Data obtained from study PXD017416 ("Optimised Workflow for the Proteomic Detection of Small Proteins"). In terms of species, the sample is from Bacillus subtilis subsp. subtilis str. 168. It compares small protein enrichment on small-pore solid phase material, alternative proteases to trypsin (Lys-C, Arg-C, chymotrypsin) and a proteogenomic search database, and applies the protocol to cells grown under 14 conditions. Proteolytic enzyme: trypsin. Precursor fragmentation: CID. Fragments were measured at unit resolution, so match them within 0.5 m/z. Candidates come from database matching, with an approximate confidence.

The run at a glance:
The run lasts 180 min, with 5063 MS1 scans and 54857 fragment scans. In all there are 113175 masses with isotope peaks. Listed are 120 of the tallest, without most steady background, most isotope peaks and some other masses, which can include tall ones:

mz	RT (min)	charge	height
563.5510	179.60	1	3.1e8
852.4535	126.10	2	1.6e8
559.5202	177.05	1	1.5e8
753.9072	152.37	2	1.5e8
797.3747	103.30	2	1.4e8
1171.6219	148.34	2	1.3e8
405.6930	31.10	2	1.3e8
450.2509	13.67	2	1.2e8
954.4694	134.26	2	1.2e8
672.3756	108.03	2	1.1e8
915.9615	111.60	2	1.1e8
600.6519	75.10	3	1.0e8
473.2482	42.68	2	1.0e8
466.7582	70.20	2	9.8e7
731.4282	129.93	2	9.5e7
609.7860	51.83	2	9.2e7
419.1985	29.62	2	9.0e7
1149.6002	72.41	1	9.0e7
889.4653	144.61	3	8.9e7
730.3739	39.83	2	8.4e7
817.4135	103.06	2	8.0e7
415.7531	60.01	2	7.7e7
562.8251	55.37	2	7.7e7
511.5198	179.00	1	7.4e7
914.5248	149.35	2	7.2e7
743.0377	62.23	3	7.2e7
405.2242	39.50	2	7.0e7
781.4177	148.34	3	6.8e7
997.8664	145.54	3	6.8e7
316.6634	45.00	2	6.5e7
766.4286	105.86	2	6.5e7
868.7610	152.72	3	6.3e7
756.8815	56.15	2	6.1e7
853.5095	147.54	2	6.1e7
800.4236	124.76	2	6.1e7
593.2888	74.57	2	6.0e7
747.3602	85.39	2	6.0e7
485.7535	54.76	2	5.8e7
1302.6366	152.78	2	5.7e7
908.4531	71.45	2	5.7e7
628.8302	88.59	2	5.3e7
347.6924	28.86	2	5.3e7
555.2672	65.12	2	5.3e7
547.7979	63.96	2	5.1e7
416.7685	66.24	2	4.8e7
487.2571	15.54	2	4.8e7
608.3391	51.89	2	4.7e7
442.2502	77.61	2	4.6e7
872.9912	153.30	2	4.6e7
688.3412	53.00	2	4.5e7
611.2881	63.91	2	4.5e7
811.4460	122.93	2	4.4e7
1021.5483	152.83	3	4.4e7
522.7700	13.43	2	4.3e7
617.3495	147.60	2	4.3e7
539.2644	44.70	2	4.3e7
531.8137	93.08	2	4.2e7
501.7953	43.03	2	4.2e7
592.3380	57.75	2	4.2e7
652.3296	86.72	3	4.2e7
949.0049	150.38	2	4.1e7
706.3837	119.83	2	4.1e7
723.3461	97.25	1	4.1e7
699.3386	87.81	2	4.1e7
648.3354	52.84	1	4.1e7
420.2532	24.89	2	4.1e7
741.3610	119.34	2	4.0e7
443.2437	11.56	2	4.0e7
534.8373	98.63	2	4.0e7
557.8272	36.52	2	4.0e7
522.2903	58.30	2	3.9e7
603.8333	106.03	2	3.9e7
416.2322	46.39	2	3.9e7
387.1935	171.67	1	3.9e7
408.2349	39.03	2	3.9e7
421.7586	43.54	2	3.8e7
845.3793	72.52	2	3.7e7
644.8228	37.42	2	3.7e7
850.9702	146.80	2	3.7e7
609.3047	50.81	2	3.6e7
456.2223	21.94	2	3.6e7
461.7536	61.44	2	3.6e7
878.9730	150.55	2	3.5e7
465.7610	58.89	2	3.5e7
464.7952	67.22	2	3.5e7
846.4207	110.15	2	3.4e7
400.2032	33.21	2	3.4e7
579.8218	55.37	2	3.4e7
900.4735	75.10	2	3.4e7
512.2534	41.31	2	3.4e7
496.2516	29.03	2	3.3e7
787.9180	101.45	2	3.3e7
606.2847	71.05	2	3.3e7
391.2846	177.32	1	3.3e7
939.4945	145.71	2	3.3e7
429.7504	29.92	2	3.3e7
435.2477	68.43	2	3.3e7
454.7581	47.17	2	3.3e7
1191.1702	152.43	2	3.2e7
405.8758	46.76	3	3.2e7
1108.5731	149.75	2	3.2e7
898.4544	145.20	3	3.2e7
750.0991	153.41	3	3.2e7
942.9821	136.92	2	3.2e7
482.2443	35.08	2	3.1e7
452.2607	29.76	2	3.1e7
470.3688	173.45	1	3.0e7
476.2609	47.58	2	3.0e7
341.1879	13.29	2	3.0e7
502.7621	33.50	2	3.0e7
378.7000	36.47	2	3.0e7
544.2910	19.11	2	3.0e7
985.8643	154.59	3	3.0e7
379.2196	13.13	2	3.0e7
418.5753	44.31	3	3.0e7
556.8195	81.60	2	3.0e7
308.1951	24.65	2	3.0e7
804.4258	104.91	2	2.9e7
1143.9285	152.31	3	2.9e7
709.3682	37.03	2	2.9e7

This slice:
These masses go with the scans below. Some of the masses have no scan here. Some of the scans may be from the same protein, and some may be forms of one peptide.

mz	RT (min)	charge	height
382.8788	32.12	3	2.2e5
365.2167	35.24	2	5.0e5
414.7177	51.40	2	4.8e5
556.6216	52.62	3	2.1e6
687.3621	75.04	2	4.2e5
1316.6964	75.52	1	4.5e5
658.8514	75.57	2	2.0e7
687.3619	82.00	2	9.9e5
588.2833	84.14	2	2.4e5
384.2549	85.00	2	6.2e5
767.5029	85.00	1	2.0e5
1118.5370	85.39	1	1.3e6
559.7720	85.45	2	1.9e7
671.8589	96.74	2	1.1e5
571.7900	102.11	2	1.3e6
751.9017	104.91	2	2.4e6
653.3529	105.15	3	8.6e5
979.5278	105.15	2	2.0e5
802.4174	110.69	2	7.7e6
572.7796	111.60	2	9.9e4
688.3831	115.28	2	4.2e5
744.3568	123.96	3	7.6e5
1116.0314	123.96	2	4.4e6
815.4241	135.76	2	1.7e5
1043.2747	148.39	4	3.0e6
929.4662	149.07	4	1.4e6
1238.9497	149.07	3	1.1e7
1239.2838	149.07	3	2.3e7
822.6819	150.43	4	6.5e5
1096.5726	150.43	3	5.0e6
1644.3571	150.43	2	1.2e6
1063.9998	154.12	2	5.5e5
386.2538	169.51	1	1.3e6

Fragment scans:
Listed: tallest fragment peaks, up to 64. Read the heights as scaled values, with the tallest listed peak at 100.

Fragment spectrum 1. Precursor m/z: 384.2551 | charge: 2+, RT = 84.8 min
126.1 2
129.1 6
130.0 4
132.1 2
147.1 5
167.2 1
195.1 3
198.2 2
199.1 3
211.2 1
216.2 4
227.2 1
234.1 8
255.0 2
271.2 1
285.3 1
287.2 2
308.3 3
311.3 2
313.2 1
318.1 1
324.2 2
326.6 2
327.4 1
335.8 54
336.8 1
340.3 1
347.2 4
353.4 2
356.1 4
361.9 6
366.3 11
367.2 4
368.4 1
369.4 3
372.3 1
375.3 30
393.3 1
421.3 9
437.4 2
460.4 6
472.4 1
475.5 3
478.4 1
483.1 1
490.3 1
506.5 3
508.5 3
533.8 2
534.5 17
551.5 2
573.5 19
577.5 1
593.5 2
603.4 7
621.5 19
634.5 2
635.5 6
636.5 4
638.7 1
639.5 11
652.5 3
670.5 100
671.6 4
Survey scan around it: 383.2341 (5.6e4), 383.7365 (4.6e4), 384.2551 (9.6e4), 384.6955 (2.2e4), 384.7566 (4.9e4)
Possible peptides:
* PPLIISK | near certain, 99%
Source protein: Ornithine aminotransferase (rocD, P38021)
Peak labels: 670.5 = y6; 335.8 = y6++; 375.3 = p-H2O++; 573.5 = y5; 621.5 = b6; 534.5 = b5; 421.3 = b4; 234.1 = y2; 603.4 = b6-H2O; 129.1 = y1-H2O; 460.4 = y4; 147.1 = y1; 347.2 = y3; 671.6 = y6 13C; 216.2 = y2-H2O; 506.5 = a5; 308.3 = b3; 652.5 = y6-H2O; 195.1 = b2

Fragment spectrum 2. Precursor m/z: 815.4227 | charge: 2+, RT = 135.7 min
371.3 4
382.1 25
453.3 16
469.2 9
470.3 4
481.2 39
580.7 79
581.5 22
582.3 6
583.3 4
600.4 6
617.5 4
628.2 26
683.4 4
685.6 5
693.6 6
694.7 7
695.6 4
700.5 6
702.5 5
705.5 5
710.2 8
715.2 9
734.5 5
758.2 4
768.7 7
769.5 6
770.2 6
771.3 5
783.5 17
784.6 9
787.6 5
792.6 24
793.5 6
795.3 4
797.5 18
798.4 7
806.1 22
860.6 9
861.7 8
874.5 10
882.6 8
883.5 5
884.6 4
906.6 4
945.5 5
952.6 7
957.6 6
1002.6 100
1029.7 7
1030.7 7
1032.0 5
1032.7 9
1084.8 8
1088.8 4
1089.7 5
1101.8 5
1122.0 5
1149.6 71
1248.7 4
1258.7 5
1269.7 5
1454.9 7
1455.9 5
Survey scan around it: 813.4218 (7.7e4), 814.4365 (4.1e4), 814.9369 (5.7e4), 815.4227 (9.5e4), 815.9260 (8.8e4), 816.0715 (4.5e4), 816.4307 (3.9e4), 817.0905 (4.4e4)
Possible peptides:
* (+26.02)-ALGGGVFPISC(+57.02)IAADR | very likely, 90%
Source protein: Ornithine aminotransferase (rocD, P38021)
Peak labels: 1002.6 = y9; 1149.6 = y10; 481.2 = b6; 628.2 = b7; 382.1 = b5; 792.6 = y7; 453.3 = a6 or y8++; 710.2 = y14++; 793.5 = y7 13C; 600.4 = a7; 1269.7 = b13; 705.5 = y6; 1248.7 = y11

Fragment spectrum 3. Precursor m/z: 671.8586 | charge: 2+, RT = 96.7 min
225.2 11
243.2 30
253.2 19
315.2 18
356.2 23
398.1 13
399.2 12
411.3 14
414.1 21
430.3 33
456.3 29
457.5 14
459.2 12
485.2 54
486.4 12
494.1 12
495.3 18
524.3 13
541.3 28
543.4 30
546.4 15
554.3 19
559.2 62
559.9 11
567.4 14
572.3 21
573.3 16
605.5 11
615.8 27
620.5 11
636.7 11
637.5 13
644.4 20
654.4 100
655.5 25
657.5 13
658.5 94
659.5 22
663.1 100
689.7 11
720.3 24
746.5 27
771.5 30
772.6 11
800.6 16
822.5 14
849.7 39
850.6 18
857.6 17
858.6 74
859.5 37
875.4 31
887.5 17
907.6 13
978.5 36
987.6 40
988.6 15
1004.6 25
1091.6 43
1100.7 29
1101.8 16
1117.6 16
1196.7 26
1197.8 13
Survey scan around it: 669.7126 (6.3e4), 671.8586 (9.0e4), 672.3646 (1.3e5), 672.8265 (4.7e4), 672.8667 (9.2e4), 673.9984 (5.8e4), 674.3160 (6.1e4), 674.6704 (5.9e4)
Possible peptides:
* (+26.02)-SELESIDSPVIK | very likely, 85%
Source protein: Ornithine aminotransferase (rocD, P38021)
Peak labels: 663.1 = p-H2O++; 658.5 = y6; 858.6 = y8; 485.2 = b4; 987.6 = y9; 859.5 = y8 13C; 543.4 = y5; 243.2 = b2; 771.5 = y7; 1100.7 = y10; 456.3 = y4; 1196.7 = b11; 356.2 = b3; 659.5 = y6 13C; 572.3 = b5; 554.3 = b5-H2O; 887.5 = b8; 800.6 = b7; 1101.8 = y10 13C; 988.6 = y9 13C; 1197.8 = b11 13C; 486.4 = b4 13C; 772.6 = y7 13C; 225.2 = b2-H2O

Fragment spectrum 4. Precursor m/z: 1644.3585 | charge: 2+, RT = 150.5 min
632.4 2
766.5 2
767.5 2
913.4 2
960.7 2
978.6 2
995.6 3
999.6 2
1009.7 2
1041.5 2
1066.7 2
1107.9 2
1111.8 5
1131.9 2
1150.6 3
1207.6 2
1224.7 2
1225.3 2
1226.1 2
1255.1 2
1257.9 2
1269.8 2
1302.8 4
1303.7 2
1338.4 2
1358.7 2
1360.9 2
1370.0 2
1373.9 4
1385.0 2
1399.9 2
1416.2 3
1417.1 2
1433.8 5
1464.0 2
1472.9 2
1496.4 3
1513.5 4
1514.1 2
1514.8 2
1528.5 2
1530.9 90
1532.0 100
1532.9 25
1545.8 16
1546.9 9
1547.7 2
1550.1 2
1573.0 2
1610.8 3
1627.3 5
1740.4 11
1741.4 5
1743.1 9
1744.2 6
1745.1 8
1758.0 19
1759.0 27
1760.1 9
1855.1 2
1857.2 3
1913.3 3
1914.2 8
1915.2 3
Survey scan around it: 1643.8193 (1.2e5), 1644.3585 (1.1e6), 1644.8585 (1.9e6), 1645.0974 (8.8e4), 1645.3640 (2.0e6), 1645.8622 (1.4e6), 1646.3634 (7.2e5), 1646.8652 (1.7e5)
Possible peptides:
* TAAFLFEPIQGEAGIVIPPEGFLQEAAAIC(+57.02)K | toss-up, 60%
Source protein: Ornithine aminotransferase (rocD, P38021), if the peptide is right
Peak labels: 1532.0 = y14 13C; 1530.9 = y14; 1758.0 = b17; 1545.8 = b15; 1743.1 = y16; 1546.9 = b15 13C; 1744.2 = y16 13C; 1433.8 = y13; 1150.6 = y10; 1207.6 = y11; 1358.7 = b13-NH3; 1855.1 = b18

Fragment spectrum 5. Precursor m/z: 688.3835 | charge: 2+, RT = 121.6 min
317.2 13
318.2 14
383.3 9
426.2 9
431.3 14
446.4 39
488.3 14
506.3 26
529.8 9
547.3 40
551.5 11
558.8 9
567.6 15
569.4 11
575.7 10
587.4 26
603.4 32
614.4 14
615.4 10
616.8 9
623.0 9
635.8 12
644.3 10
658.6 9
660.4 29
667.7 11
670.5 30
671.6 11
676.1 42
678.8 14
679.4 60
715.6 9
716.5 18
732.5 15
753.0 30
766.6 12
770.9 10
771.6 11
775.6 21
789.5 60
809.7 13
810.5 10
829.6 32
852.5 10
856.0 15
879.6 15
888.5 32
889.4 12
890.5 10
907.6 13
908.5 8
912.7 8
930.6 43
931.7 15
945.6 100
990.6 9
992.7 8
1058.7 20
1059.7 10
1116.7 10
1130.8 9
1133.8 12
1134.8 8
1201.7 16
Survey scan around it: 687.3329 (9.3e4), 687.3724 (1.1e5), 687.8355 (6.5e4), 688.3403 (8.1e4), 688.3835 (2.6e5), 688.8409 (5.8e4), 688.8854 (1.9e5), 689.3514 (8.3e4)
Possible peptides:
* GLFIGVELTEAAR | near certain, 99%
Source protein: Ornithine aminotransferase (rocD, P38021)
Peak labels: 945.6 = y9; 789.5 = y7; 679.4 = p-H2O++; 930.6 = b9; 547.3 = y5; 446.4 = y4; 888.5 = y8; 603.4 = y11++; 829.6 = b8; 660.4 = y6; 587.4 = b6; 1058.7 = y10; 716.5 = b7; 1201.7 = b12; 931.7 = b9 13C; 318.2 = b3; 431.3 = b4; 488.3 = b5; 317.2 = y3; 889.4 = y8 13C; 569.4 = b6-H2O; 1130.8 = b11; 912.7 = b9-H2O

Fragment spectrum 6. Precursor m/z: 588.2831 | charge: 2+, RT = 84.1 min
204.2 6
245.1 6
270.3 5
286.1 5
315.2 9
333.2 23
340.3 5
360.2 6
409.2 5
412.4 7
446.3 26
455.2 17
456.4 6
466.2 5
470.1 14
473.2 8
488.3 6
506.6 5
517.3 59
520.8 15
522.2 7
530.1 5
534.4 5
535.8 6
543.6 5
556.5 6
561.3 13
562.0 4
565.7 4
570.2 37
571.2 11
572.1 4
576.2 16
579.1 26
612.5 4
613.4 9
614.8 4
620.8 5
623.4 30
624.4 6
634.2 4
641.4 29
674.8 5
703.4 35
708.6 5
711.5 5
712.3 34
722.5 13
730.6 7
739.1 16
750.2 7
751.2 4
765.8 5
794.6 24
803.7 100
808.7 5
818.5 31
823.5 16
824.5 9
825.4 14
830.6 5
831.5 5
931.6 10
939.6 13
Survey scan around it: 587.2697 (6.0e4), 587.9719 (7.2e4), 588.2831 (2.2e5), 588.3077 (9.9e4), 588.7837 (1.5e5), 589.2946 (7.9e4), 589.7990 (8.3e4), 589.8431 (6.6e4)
Possible peptides:
* EDLDWAIE(+57.02)K | toss-up, 60%
* EDLDWAIEK(+57.02) | long shot, 15%
Source protein: Ornithine aminotransferase (rocD, P38021), if the peptide is right
Peak labels (best match): 517.3 = y4; 703.4 = y5; 712.3 = b6-H2O; 818.5 = y6; 641.4 = b5-H2O; 446.3 = y3; 333.2 = y2; 455.2 = b4-H2O; 825.4 = b7-H2O; 931.6 = y7; 315.2 = y2-H2O; 473.2 = b4; 456.4 = b4-H2O 13C; 245.1 = b2; 340.3 = b3-H2O

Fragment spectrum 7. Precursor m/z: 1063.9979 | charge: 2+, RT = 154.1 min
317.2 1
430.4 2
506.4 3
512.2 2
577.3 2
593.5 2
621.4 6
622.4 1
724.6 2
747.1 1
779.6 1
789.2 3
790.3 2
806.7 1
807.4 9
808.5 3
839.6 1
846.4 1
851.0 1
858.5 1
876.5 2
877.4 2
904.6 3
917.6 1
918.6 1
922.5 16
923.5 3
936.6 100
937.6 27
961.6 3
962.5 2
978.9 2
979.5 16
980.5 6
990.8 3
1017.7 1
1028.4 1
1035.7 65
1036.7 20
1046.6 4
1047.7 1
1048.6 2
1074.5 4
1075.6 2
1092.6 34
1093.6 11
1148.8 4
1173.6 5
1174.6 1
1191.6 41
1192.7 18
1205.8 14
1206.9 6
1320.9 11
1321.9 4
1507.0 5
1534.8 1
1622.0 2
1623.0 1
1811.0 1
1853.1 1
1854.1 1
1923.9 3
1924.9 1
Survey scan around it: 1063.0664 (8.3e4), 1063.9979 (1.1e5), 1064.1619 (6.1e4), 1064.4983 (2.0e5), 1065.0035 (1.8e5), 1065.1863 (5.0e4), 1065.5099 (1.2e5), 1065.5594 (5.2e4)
Possible peptides:
* (+26.02)-TFAC(+57.02)DWDGIVPDMYILGK | very likely, 85%
Source protein: Ornithine aminotransferase (rocD, P38021)
Peak labels: 936.6 = y8; 1035.7 = y9; 1191.6 = b10; 1092.6 = b9; 937.6 = y8 13C; 1036.7 = y9 13C; 1192.7 = b10 13C; 979.5 = b8; 922.5 = b7; 1205.8 = y11; 1320.9 = y12; 1093.6 = b9 13C; 807.4 = b6; 621.4 = b5; 1206.9 = y11 13C; 980.5 = b8 13C; 1507.0 = y13; 1173.6 = b10-H2O; 1074.5 = b9-H2O; 1148.8 = y10; 1321.9 = y12 13C; 904.6 = b7-H2O; 1923.9 = b16; 961.6 = b8-H2O; 923.5 = b7 13C; 506.4 = b4; 808.5 = b6 13C; 593.5 = y5; 724.6 = y6; 1075.6 = b9-H2O 13C; 962.5 = b8-H2O 13C; 1017.7 = y9-H2O; 622.4 = b5 13C; 839.6 = y7; 1924.9 = b16 13C

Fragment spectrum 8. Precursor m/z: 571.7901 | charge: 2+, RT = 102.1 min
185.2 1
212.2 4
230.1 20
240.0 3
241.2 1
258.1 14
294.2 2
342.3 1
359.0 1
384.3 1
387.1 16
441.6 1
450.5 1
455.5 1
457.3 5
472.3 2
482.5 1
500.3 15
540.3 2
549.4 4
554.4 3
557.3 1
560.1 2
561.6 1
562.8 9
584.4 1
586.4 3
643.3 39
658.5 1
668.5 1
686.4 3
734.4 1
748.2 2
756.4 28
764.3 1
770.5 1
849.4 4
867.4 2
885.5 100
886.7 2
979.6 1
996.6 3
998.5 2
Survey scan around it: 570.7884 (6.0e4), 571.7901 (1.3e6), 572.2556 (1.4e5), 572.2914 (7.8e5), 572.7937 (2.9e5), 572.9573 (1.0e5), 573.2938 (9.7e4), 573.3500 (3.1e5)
Possible peptides:
* (+57.02)-SLELGEYFK | likely, 75%
Source protein: Ornithine aminotransferase (rocD, P38021), if the peptide is right
Peak labels: 885.5 = y7; 643.3 = y5; 756.4 = y6; 230.1 = a2; 387.1 = b3; 500.3 = b4; 258.1 = b2; 562.8 = p-H2O++; 457.3 = y3; 849.4 = b7; 586.4 = y4; 686.4 = b6; 996.6 = b8; 998.5 = y8; 867.4 = y7-H2O; 294.2 = y2; 540.3 = b5-NH3; 886.7 = y7 13C; 557.3 = b5

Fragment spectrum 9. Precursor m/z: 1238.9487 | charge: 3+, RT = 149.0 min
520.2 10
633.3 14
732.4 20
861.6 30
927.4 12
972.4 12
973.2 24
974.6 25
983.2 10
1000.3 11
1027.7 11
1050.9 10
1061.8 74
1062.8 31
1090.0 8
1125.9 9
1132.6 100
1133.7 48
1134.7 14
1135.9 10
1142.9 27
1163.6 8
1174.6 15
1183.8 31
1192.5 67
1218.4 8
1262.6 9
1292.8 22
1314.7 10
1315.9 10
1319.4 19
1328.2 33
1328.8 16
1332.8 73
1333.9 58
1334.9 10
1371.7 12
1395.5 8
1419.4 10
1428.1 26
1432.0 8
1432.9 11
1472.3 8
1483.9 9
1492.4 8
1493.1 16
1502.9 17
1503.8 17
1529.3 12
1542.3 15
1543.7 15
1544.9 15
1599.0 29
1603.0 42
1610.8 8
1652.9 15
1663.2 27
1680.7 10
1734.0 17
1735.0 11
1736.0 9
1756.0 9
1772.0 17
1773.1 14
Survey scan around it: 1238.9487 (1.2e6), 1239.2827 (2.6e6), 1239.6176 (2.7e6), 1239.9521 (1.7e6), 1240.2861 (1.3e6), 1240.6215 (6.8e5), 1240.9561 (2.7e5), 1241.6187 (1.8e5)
Possible peptides:
* EILGVFNPGSHGSTFGGNPLAC(+57.02)AVSIASLEVLEDEK | very likely, 90%
Source protein: Ornithine aminotransferase (rocD, P38021)
Peak labels: 1132.6 = y10; 1061.8 = y9; 1332.8 = y12; 1192.5 = b24++; 1333.9 = y12 13C; 1133.7 = y10 13C; 1062.8 = y9 13C; 861.6 = y7; 1663.2 = b33++ or y15; 1142.9 = b23++; 1428.1 = b29++; 974.6 = y8; 732.4 = y6; 1734.0 = y16; 1772.0 = b18; 1502.9 = y14; 1503.8 = y14 13C; 1543.7 = b15; 1544.9 = b15 13C; 1773.1 = b18 13C; 633.3 = y5; 1371.7 = b28++; 1735.0 = y16 13C; 1314.7 = y12-H2O; 520.2 = y4; 1680.7 = y33++; 1432.0 = y13; 1492.4 = b30++

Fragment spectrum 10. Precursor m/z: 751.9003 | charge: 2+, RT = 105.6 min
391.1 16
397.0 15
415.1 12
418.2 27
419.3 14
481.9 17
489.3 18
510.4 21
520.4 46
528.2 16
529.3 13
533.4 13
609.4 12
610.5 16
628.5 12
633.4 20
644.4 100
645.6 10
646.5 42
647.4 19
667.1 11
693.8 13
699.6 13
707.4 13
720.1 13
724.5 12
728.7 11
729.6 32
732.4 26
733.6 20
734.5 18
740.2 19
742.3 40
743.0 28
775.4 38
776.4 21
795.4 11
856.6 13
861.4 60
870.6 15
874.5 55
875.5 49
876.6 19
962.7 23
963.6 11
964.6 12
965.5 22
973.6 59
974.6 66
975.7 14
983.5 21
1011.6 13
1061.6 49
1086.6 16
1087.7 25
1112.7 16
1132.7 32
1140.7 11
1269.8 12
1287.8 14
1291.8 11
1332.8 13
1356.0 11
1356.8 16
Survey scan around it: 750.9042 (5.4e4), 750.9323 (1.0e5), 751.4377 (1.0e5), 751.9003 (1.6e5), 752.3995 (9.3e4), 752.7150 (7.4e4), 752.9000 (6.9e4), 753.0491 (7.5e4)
Compared with scan 9, this peptide measures about 2212.04 Da lighter. Recurring here: that scan's y4, y5, y6, y7, y8, y9, y10 and y12.
Possible peptides:
* AVSIASLEVLEDEK | near certain, 99%
Source protein: Ornithine aminotransferase (rocD, P38021)
Peak labels: 974.6 = y8; 861.4 = y7; 1061.6 = y9; 520.4 = y4; 1132.7 = y10; 743.0 = p-H2O++; 732.4 = y6; 633.4 = y5; 391.1 = y3; 1356.8 = b13; 1112.7 = b11; 870.6 = b9; 975.7 = y8 13C; 1332.8 = y12; 667.1 = y12++

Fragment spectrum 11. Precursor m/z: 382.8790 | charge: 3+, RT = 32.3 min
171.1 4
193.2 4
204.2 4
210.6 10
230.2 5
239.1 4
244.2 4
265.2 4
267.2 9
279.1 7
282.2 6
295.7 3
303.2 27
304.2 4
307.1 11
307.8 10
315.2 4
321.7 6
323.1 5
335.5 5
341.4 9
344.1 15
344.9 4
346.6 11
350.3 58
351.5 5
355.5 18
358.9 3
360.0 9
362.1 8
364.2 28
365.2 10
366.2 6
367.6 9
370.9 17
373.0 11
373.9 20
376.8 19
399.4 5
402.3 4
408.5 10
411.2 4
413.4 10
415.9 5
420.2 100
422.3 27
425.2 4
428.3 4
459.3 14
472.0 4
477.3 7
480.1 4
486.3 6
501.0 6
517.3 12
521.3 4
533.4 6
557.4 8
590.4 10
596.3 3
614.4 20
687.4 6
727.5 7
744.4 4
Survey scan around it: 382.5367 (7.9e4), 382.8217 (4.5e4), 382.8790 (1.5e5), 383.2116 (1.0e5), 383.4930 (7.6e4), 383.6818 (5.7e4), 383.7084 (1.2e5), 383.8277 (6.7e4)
Possible peptides:
* (+57.02)-LKEEGLLC(+57.02)K | toss-up, 60%
* LK(+57.02)EEGLLC(+57.02)K | long shot, 10%
Source protein: Ornithine aminotransferase (rocD, P38021), if the peptide is right
Peak labels (best match): 420.2 = y3; 364.2 = b6++; 614.4 = b5; 307.1 = y2; 590.4 = y5; 307.8 = b5++; 267.2 = y4++; 557.4 = b4; 727.5 = b6; 282.2 = b2-NH3; 533.4 = y4; 428.3 = b3; 171.1 = b1; 295.7 = y5++

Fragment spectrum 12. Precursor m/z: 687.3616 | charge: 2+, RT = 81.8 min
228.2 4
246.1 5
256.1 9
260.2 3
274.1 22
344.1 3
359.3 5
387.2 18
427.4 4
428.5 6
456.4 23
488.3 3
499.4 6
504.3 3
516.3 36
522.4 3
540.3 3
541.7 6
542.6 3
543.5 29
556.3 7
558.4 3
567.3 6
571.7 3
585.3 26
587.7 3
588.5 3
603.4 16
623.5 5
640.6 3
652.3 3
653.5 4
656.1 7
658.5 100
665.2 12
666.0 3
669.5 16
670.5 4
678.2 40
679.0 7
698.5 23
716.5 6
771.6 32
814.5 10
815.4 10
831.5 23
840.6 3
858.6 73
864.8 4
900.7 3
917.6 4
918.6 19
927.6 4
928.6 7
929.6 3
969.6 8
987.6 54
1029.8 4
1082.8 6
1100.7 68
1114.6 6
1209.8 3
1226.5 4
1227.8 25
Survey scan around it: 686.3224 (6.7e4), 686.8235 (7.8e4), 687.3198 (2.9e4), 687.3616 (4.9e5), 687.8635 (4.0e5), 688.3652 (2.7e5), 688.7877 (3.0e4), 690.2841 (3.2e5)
Against scan 3, the neutral mass is about 31.01 Da heavier. The peaks in common include scan 3's y4, y5, y6, y7, y8, y9 and y10. Moved by the same mass: that scan's b2 to 274.1, b3 to 387.2, b4 to 516.3, b5 to 603.4, b7 to 831.5.
Possible peptides:
* (+57.02)-SELESIDSPVIK | likely, 70%
Source protein: Ornithine aminotransferase (rocD, P38021), if the peptide is right
Peak labels: 658.5 = y6; 858.6 = y8; 1100.7 = y10; 987.6 = y9; 678.2 = p-H2O++; 516.3 = b4; 771.6 = y7; 543.5 = y5; 585.3 = b5-H2O; 1227.8 = b11; 698.5 = b6-H2O; 831.5 = b7; 456.4 = y4; 274.1 = b2; 918.6 = b8; 387.2 = b3; 603.4 = b5; 256.1 = b2-H2O; 969.6 = y9-H2O; 1114.6 = b10; 716.5 = b6; 840.6 = y8-H2O; 1209.8 = b11-H2O; 488.3 = a4; 260.2 = y2

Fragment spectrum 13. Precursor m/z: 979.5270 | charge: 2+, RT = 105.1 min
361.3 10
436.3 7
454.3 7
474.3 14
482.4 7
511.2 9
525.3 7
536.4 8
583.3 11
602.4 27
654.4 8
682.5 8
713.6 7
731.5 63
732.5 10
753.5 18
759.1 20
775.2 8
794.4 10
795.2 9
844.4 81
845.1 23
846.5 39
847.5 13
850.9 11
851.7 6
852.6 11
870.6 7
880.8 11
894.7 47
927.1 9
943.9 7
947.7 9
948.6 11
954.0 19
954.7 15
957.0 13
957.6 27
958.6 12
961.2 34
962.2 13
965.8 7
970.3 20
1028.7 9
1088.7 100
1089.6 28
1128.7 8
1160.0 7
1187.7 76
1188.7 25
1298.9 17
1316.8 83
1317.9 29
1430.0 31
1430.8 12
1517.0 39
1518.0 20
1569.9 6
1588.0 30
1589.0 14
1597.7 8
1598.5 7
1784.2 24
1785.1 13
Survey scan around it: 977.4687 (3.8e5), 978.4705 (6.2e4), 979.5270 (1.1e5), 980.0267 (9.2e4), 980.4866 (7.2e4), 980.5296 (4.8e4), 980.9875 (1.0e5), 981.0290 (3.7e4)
Compared with scan 10, the neutral mass is about 455.25 Da heavier. Shared peaks include that scan's b9. Shifted by that mass: that scan's y3 to 846.5 (y7 here), y5 to 1088.7 (y9 here), y6 to 1187.7 (y10 here), y7 to 1316.8 (y11 here), y8 to 1430.0 (y12 here).
Possible peptides:
* AVSIASLEVLEDEKLADR | near certain, 99%
Source protein: Ornithine aminotransferase (rocD, P38021)
Peak labels: 1088.7 = y9; 1316.8 = y11; 1187.7 = y10; 731.5 = y6; 894.7 = y16++; 1517.0 = y13; 846.5 = y7; 1430.0 = y12; 1588.0 = y14; 1317.9 = y11 13C; 1089.6 = y9 13C; 957.6 = y8-H2O; 602.4 = y5; 1188.7 = y10 13C; 1784.2 = b17; 1518.0 = y13 13C; 759.1 = y13++; 753.5 = b8-H2O; 1298.9 = y11-H2O; 474.3 = y4; 1589.0 = y14 13C; 1785.1 = b17 13C; 847.5 = y7 13C; 1430.8 = y12 13C; 852.6 = b9-H2O; 361.3 = y3; 732.5 = y6 13C; 794.4 = y14++; 870.6 = b9; 965.8 = b10-H2O; 943.9 = y17++; 713.6 = y6-H2O

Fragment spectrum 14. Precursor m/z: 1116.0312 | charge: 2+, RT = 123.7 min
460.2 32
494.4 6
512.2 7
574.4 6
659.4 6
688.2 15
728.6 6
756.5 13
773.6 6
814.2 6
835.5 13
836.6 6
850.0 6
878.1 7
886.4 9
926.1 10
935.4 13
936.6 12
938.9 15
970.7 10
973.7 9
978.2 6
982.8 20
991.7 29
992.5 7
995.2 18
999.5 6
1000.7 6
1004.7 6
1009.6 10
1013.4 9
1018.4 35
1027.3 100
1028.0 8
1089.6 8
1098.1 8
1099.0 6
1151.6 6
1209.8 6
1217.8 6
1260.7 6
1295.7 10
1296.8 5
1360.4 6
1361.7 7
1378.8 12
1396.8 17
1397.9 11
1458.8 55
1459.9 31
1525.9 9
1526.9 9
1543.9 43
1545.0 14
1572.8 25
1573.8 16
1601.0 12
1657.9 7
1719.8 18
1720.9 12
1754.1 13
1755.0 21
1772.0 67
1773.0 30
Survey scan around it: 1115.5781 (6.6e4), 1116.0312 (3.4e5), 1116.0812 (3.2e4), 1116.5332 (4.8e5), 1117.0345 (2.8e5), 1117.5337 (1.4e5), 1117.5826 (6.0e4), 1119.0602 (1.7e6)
Relative to scan 9, the neutral mass is about 1483.78 Da lighter. Shared peaks include that scan's b15 and b18. Shifted by that mass, divided by the ion's charge: scan 9's y33++ to 938.9 (y19++ here).
Possible peptides:
* EILGVFNPGSHGSTFGGNPLAC(+57.02) | near certain, 99%
Source protein: Ornithine aminotransferase (rocD, P38021)
Peak labels: 1027.3 = b21++; 1772.0 = b18; 1458.8 = y15; 1543.9 = b15; 460.2 = y4; 1459.9 = y15 13C; 1773.0 = b18 13C; 991.7 = b20++; 1572.8 = y16; 1755.0 = b18-NH3; 995.2 = y20++; 1719.8 = y17; 1396.8 = b14; 1573.8 = y16 13C; 688.2 = y7; 938.9 = y19++; 1545.0 = b15 13C; 935.4 = b19++; 835.5 = y8; 756.5 = b7-NH3; 1754.1 = b18-H2O; 1378.8 = b14-H2O; 1601.0 = b16; 1720.9 = y17 13C; 1397.9 = b14 13C; 1295.7 = b13; 886.4 = b18++; 1526.9 = b15-NH3; 1525.9 = b15-H2O; 1657.9 = b17; 512.2 = b5; 1361.7 = y14; 574.4 = y5; 659.4 = b6; 773.6 = b7; 836.6 = y8 13C; 494.4 = b5-H2O; 1151.6 = b11; 1217.8 = y12; 1296.8 = b13 13C

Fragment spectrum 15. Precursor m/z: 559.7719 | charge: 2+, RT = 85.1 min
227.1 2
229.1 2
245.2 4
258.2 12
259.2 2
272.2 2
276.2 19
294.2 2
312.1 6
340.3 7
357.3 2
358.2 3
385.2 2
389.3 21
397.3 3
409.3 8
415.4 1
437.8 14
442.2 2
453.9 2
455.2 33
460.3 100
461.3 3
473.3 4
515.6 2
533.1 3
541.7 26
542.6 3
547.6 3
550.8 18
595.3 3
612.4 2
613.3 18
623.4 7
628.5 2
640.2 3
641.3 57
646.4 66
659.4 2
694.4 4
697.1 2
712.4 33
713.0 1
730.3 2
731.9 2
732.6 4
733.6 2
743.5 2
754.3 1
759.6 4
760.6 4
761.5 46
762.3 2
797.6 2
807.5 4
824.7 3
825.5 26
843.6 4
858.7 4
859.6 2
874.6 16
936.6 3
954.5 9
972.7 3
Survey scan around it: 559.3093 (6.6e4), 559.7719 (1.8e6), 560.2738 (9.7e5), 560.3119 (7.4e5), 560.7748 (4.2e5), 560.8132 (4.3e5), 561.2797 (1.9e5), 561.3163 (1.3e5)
Possible peptides:
* EDLDWAIEK | near certain, 99%
Source protein: Ornithine aminotransferase (rocD, P38021)
Peak labels: 460.3 = y4; 646.4 = y5; 641.3 = b5-H2O; 761.5 = y6; 455.2 = b4-H2O; 712.4 = b6-H2O; 825.5 = b7-H2O; 389.3 = y3; 276.2 = y2; 550.8 = p-H2O++; 874.6 = y7; 437.8 = y7++; 258.2 = y2-H2O; 954.5 = b8-H2O; 340.3 = b3-H2O; 843.6 = b7; 473.3 = b4; 245.2 = b2; 358.2 = b3; 461.3 = y4 13C; 743.5 = y6-H2O

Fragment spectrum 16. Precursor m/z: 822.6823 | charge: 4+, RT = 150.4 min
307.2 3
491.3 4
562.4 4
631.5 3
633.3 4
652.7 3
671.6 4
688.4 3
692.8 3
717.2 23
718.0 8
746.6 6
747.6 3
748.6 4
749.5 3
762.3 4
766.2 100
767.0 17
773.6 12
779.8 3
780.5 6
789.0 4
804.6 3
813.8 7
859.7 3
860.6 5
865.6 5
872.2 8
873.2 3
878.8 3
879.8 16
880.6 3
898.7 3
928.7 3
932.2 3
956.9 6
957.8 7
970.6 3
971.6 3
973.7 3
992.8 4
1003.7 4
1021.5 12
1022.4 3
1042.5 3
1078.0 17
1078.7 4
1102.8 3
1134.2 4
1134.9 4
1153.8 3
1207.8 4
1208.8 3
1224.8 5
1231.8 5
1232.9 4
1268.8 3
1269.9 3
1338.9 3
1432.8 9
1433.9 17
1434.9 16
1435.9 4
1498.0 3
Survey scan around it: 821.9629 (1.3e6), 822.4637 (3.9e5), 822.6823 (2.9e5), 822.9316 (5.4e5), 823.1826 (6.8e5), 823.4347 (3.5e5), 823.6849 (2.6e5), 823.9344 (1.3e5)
Possible peptides:
* TAAFLFEPIQGEAGIVIPPEGFLQEAAAIC(+57.02)K | very likely, 90%
Source protein: Ornithine aminotransferase (rocD, P38021)
Peak labels: 766.2 = y14++; 717.2 = b14++; 1433.9 = y13; 879.8 = b17++; 773.6 = b15++; 1432.8 = b14; 872.2 = y16++; 780.5 = b7; 1134.2 = b22-H2O++; 1003.7 = y9; 491.3 = y4; 992.8 = y19++; 562.4 = y5; 1207.8 = y11; 1208.8 = y11 13C; 307.2 = y2

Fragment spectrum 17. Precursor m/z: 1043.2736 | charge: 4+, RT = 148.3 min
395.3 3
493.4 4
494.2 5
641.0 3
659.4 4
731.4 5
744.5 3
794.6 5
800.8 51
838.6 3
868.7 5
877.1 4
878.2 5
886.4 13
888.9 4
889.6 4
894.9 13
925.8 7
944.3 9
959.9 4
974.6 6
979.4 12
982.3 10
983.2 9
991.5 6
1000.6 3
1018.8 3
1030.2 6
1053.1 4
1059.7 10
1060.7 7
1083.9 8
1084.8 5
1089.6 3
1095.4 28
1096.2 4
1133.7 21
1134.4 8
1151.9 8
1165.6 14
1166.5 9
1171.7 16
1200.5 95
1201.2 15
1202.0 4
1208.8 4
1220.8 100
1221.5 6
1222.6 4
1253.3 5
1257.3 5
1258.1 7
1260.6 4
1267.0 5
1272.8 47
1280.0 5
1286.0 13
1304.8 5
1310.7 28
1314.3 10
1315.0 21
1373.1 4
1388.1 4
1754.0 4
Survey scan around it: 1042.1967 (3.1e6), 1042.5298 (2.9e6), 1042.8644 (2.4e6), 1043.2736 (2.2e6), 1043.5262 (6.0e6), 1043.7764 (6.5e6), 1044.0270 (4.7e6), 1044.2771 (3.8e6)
Against scan 14, the neutral mass is about 1939.02 Da heavier. The peaks in common include scan 14's b6, b18++ and b20++.
Possible peptides:
* EILGVFNPGSHGSTFGGNPLAC(+57.02)AVSIASLEVLEDEKLADR | very likely, 90%
Source protein: Ornithine aminotransferase (rocD, P38021)
Peak labels: 1200.5 = y22++; 800.8 = y22+++ or b16++; 1095.4 = y20++; 1171.7 = y34+++; 886.4 = b18++; 894.9 = y16++; 1286.0 = y24++; 979.4 = y18++; 1059.7 = y19++; 1314.3 = y25++; 944.3 = y17++; 1151.9 = y21++; 1134.4 = b11-NH3 or b23-NH3++; 991.5 = b20++; 731.4 = y6; 1257.3 = y23++; 494.2 = b5-H2O; 1208.8 = b12; 659.4 = b6; 1053.1 = y30+++; 838.6 = y23+++; 395.3 = b4-H2O

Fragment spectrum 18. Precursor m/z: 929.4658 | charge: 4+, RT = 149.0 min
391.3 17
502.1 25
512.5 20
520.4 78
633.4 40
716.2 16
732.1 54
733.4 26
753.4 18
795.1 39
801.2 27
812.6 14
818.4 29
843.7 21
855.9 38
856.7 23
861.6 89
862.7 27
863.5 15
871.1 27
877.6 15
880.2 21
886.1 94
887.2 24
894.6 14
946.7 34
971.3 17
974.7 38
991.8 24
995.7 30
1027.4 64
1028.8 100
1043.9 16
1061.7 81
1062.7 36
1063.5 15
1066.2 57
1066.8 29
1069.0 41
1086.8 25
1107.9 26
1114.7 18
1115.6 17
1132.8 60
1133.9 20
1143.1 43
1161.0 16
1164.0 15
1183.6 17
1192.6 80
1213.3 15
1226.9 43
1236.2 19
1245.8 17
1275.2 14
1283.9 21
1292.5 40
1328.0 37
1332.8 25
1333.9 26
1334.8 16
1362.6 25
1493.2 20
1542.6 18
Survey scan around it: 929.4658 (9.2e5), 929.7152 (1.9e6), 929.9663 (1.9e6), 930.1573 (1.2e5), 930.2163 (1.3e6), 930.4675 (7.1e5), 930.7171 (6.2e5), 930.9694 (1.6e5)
The same neutral mass as scan 9, in a different charge state and at about the same time. Recurring here: scan 9's y4, y5, y7, y8, y9, y10 and y12.
Possible peptides:
* EILGVFNPGSHGSTFGGNPLAC(+57.02)AVSIASLEVLEDEK | very likely, 90%
Source protein: Ornithine aminotransferase (rocD, P38021)
Peak labels: 861.6 = y7; 1061.7 = y9; 520.4 = y4; 1027.4 = b21++; 1132.8 = y10; 1226.9 = b25-H2O++; 1292.5 = b26++; 633.4 = y5; 974.7 = y8; 1328.0 = b27++; 1062.7 = y9 13C; 862.7 = y7 13C; 801.2 = b16++; 1333.9 = y12 13C; 1086.8 = y21++; 1332.8 = y12; 991.8 = b20++; 512.5 = b5; 1133.9 = y10 13C; 1114.7 = y10-H2O; 1245.8 = y11; 391.3 = y3; 877.6 = b18-H2O++

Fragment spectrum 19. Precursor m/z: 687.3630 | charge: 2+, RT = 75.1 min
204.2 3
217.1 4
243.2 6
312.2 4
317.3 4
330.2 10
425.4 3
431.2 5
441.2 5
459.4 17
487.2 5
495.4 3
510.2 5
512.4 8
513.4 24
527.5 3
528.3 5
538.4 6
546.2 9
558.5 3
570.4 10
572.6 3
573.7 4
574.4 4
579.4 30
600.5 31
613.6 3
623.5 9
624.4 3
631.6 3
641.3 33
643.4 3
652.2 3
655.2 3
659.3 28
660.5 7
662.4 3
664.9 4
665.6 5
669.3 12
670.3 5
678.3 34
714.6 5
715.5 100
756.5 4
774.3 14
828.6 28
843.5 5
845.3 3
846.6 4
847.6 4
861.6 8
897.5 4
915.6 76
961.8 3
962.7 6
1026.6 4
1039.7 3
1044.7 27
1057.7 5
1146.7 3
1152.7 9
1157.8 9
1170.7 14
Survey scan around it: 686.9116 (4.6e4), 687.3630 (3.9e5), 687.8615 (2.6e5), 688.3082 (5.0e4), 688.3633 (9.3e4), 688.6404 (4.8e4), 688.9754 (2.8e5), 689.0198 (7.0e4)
Possible peptides: unidentified

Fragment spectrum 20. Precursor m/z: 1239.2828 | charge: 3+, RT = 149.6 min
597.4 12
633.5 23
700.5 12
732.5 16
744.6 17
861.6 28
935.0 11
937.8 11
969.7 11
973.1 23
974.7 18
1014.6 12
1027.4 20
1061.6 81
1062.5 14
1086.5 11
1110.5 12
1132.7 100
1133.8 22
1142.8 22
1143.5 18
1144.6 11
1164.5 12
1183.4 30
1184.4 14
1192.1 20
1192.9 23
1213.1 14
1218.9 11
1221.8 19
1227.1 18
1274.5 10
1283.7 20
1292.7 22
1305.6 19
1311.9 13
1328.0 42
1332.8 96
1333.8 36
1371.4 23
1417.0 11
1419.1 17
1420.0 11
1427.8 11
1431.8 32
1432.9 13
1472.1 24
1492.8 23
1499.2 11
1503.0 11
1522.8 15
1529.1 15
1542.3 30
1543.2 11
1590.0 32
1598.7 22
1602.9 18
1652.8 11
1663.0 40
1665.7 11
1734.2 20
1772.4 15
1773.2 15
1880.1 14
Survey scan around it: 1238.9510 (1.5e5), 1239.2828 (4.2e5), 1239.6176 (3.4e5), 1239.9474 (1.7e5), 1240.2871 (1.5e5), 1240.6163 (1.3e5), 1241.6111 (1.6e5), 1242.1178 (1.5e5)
Possible peptides:
* EILGVFN(+0.98)PGSHGSTFGGNPLAC(+57.02)AVSIASLEVLEDEK | long shot, 30%
* EILGVFNPGSHGSTFGGN(+0.98)PLAC(+57.02)AVSIASLEVLEDEK | long shot, 30%
Source protein: Ornithine aminotransferase (rocD, P38021), if the peptide is right
Peak labels (best match): 1132.7 = y10; 1332.8 = y12; 1061.6 = y9; 1328.0 = b27++; 1663.0 = y15; 1333.8 = y12 13C; 1431.8 = y13; 1590.0 = b32-H2O++; 1542.3 = b31++; 861.6 = y7; 1472.1 = y29++; 1192.9 = b24++; 633.5 = y5; 1492.8 = b30++; 1292.7 = b26++; 1133.8 = y10 13C; 1283.7 = b26-H2O++; 1602.9 = y31++; 974.7 = y8; 732.5 = y6; 1062.5 = y9 13C; 1432.9 = y13 13C; 1503.0 = y14

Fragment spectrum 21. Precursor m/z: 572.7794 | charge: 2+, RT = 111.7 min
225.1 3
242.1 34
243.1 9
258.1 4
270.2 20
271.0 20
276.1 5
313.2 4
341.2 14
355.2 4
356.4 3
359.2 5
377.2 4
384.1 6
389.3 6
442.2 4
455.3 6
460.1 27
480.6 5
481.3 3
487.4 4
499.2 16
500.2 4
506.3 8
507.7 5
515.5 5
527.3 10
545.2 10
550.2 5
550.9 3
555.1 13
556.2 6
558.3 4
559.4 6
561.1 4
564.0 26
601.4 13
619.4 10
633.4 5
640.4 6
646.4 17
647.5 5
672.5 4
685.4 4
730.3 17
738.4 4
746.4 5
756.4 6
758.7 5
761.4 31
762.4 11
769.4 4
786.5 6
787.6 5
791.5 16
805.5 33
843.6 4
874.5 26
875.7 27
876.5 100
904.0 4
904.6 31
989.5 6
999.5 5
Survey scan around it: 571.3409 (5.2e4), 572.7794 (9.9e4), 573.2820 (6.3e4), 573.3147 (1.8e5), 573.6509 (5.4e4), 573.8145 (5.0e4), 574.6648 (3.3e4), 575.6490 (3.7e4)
Compared with scan 15, this peptide measures about 26.02 Da heavier. Recurring here: that scan's y2, y3, y5, y6 and y7. Shifted by that mass: that scan's b3 to 384.1, b4 to 499.2.
Possible peptides:
* (+26.02)-EDLDWAIEK | very likely, 90%
Source protein: Ornithine aminotransferase (rocD, P38021)
Peak labels: 761.4 = y6; 874.5 = y7; 564.0 = p-H2O++; 646.4 = y5; 499.2 = b4; 762.4 = y6 13C; 384.1 = b3; 389.3 = y3; 989.5 = y8; 756.4 = b6; 647.5 = y5 13C; 276.1 = y2; 500.2 = b4 13C; 258.1 = y2-H2O; 442.2 = y4-H2O; 685.4 = b5; 481.3 = b4-H2O

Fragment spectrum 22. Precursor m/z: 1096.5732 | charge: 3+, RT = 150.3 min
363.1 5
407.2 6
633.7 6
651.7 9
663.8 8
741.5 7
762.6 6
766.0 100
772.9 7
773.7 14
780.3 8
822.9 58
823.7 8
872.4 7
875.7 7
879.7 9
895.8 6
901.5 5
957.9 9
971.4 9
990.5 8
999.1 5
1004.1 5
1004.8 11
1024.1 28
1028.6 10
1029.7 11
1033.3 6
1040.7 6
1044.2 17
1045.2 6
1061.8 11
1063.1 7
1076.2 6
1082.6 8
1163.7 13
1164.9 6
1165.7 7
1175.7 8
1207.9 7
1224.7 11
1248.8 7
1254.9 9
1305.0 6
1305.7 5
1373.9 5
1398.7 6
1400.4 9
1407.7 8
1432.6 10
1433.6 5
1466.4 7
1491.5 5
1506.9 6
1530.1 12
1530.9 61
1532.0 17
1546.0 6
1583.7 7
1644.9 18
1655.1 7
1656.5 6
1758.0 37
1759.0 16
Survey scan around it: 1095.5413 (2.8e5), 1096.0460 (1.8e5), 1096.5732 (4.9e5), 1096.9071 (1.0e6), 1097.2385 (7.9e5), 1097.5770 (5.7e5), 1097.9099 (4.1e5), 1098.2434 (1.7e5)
Same neutral mass as scan 16, at another charge and at about the same time. Shared peaks include scan 16's b7, b14, b15++, b17++ and y14++.
Possible peptides:
* TAAFLFEPIQGEAGIVIPPEGFLQEAAAIC(+57.02)K | very likely, 90%
Source protein: Ornithine aminotransferase (rocD, P38021)
Peak labels: 766.0 = y14++; 1530.9 = y14; 822.9 = b16++ or y15++; 1758.0 = b17; 1644.9 = b16; 1532.0 = y14 13C; 1759.0 = b17 13C; 773.7 = b15++; 1432.6 = b14; 879.7 = b17++; 1254.9 = y24++ or b24-H2O++; 990.5 = b9; 780.3 = b7; 1175.7 = b11; 1546.0 = b15; 1491.5 = b29++

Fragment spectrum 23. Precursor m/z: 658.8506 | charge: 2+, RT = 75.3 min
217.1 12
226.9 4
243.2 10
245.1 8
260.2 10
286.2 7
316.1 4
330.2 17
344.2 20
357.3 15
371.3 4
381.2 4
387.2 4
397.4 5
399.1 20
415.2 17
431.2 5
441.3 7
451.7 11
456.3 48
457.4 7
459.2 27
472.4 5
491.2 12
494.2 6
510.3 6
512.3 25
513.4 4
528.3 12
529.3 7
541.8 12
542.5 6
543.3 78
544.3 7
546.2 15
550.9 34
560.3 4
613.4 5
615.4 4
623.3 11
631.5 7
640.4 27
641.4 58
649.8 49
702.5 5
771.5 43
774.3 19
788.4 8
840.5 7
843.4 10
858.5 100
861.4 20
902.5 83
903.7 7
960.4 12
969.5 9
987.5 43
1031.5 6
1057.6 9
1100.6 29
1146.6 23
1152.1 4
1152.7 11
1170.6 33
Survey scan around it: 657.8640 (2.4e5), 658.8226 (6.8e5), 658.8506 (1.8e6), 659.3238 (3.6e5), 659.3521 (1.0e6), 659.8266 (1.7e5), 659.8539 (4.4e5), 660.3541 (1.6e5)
Relative to scan 3, the neutral mass is about 26.02 Da lighter. Recurring here: scan 3's y4, y5, y7, y8, y9 and y10. Moved by the same mass: that scan's b2 to 217.1, b3 to 330.2, b4 to 459.2, b5 to 546.2, b7 to 774.3.
Possible peptides:
* SELESIDSPVIK | near certain, 99%
Source protein: Ornithine aminotransferase (rocD, P38021)
Peak labels: 858.5 = y8; 543.3 = y5; 641.4 = y6-NH3 or b6-H2O; 649.8 = p-H2O++; 456.3 = y4; 987.5 = y9; 771.5 = y7; 550.9 = y10++; 1170.6 = b11; 1100.6 = y10; 640.4 = y6-H2O; 459.2 = b4; 861.4 = b8; 774.3 = b7; 330.2 = b3; 546.2 = b5; 528.3 = b5-H2O; 541.8 = y10-H2O++; 217.1 = b2; 843.4 = b8-H2O; 243.2 = y2-NH3; 260.2 = y2; 1057.6 = b10; 969.5 = y9-H2O; 544.3 = y5 13C; 441.3 = b4-H2O; 457.4 = y4 13C; 840.5 = y8-H2O; 494.2 = y9++; 431.2 = a4; 615.4 = y11++

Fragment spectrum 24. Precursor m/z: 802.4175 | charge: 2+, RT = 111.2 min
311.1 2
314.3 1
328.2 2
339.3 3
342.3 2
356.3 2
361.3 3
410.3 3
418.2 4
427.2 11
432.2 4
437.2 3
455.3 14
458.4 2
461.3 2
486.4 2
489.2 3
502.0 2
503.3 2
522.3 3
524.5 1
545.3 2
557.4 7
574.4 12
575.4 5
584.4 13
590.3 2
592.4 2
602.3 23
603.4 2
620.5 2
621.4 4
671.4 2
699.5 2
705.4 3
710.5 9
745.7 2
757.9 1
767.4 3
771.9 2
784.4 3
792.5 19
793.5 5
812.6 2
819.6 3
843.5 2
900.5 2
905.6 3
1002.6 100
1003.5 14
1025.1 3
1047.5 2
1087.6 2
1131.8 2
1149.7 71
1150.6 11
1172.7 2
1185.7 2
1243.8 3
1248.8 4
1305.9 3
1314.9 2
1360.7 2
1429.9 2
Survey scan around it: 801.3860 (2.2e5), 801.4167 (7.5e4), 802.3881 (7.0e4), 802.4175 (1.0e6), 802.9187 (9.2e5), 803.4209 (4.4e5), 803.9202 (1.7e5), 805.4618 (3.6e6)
Relative to scan 2, the neutral mass is about 26.01 Da lighter. The peaks in common include scan 2's y6, y7, y9, y10, y11 and y14++. Shifted by that mass: that scan's b5 to 356.3, b6 to 455.3, b7 to 602.3, b13 to 1243.8.
Possible peptides:
* ALGGGVFPISC(+57.02)IAADR | near certain, 99%
Source protein: Ornithine aminotransferase (rocD, P38021)
Peak labels: 1002.6 = y9; 1149.7 = y10; 602.3 = b7; 792.5 = y7; 1003.5 = y9 13C; 455.3 = b6; 584.4 = b7-H2O; 574.4 = a7; 1150.6 = y10 13C; 427.2 = a6; 710.5 = y14++; 1248.8 = y11; 432.2 = y4; 437.2 = b6-H2O; 705.4 = y6; 1243.8 = b13; 905.6 = y8; 1305.9 = y12; 361.3 = y3; 356.3 = b5; 1429.9 = b15; 699.5 = b8; 1172.7 = b12; 603.4 = b7 13C

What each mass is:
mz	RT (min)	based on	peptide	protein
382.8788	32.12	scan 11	(+57.02)-LKEEGLLC(+57.02)K (uncertain)	rocD, if the peptide is right
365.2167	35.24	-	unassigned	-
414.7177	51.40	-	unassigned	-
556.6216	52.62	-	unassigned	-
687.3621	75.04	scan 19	unassigned	-
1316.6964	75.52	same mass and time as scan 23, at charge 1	SELESIDSPVIK	rocD
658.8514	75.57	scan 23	SELESIDSPVIK	rocD
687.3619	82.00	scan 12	(+57.02)-SELESIDSPVIK (uncertain)	rocD, if the peptide is right
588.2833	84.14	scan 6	EDLDWAIE(+57.02)K (uncertain)	rocD, if the peptide is right
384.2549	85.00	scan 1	PPLIISK	rocD
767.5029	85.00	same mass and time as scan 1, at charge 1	PPLIISK	rocD
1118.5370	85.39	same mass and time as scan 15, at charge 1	EDLDWAIEK	rocD
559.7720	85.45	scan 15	EDLDWAIEK	rocD
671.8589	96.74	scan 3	(+26.02)-SELESIDSPVIK	rocD
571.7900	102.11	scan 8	(+57.02)-SLELGEYFK (uncertain)	rocD, if the peptide is right
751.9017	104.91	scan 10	AVSIASLEVLEDEK	rocD
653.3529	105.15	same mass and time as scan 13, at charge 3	AVSIASLEVLEDEKLADR	rocD
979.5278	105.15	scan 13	AVSIASLEVLEDEKLADR	rocD
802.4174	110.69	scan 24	ALGGGVFPISC(+57.02)IAADR	rocD
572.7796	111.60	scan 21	(+26.02)-EDLDWAIEK	rocD
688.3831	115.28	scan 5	GLFIGVELTEAAR	rocD
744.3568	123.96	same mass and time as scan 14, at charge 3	EILGVFNPGSHGSTFGGNPLAC(+57.02)	rocD
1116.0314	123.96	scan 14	EILGVFNPGSHGSTFGGNPLAC(+57.02)	rocD
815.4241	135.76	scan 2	(+26.02)-ALGGGVFPISC(+57.02)IAADR	rocD
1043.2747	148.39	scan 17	EILGVFNPGSHGSTFGGNPLAC(+57.02)AVSIASLEVLEDEKLADR	rocD
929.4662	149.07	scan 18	EILGVFNPGSHGSTFGGNPLAC(+57.02)AVSIASLEVLEDEK	rocD
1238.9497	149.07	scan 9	EILGVFNPGSHGSTFGGNPLAC(+57.02)AVSIASLEVLEDEK	rocD
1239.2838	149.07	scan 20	EILGVFN(+0.98)PGSHGSTFGGNPLAC(+57.02)AVSIASLEVLEDEK (only a guess)	rocD, if the peptide is right
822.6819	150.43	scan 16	TAAFLFEPIQGEAGIVIPPEGFLQEAAAIC(+57.02)K	rocD
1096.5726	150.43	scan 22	TAAFLFEPIQGEAGIVIPPEGFLQEAAAIC(+57.02)K	rocD
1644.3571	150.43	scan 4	TAAFLFEPIQGEAGIVIPPEGFLQEAAAIC(+57.02)K (uncertain)	rocD, if the peptide is right
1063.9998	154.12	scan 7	(+26.02)-TFAC(+57.02)DWDGIVPDMYILGK	rocD
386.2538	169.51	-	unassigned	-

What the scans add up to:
- Scans 1, 2, 3, 5, 7, 9, 10, 13, 14, 15, 16, 17, 18, 21, 22, 23 and 24: 12 peptides of Ornithine aminotransferase (rocD, P38021). These scans cover residues 190-220, 241-314, 324-335, 341-353 and 378-393 of its 401 residues. Scans 4, 6, 8, 11, 12 and 20 may belong here too.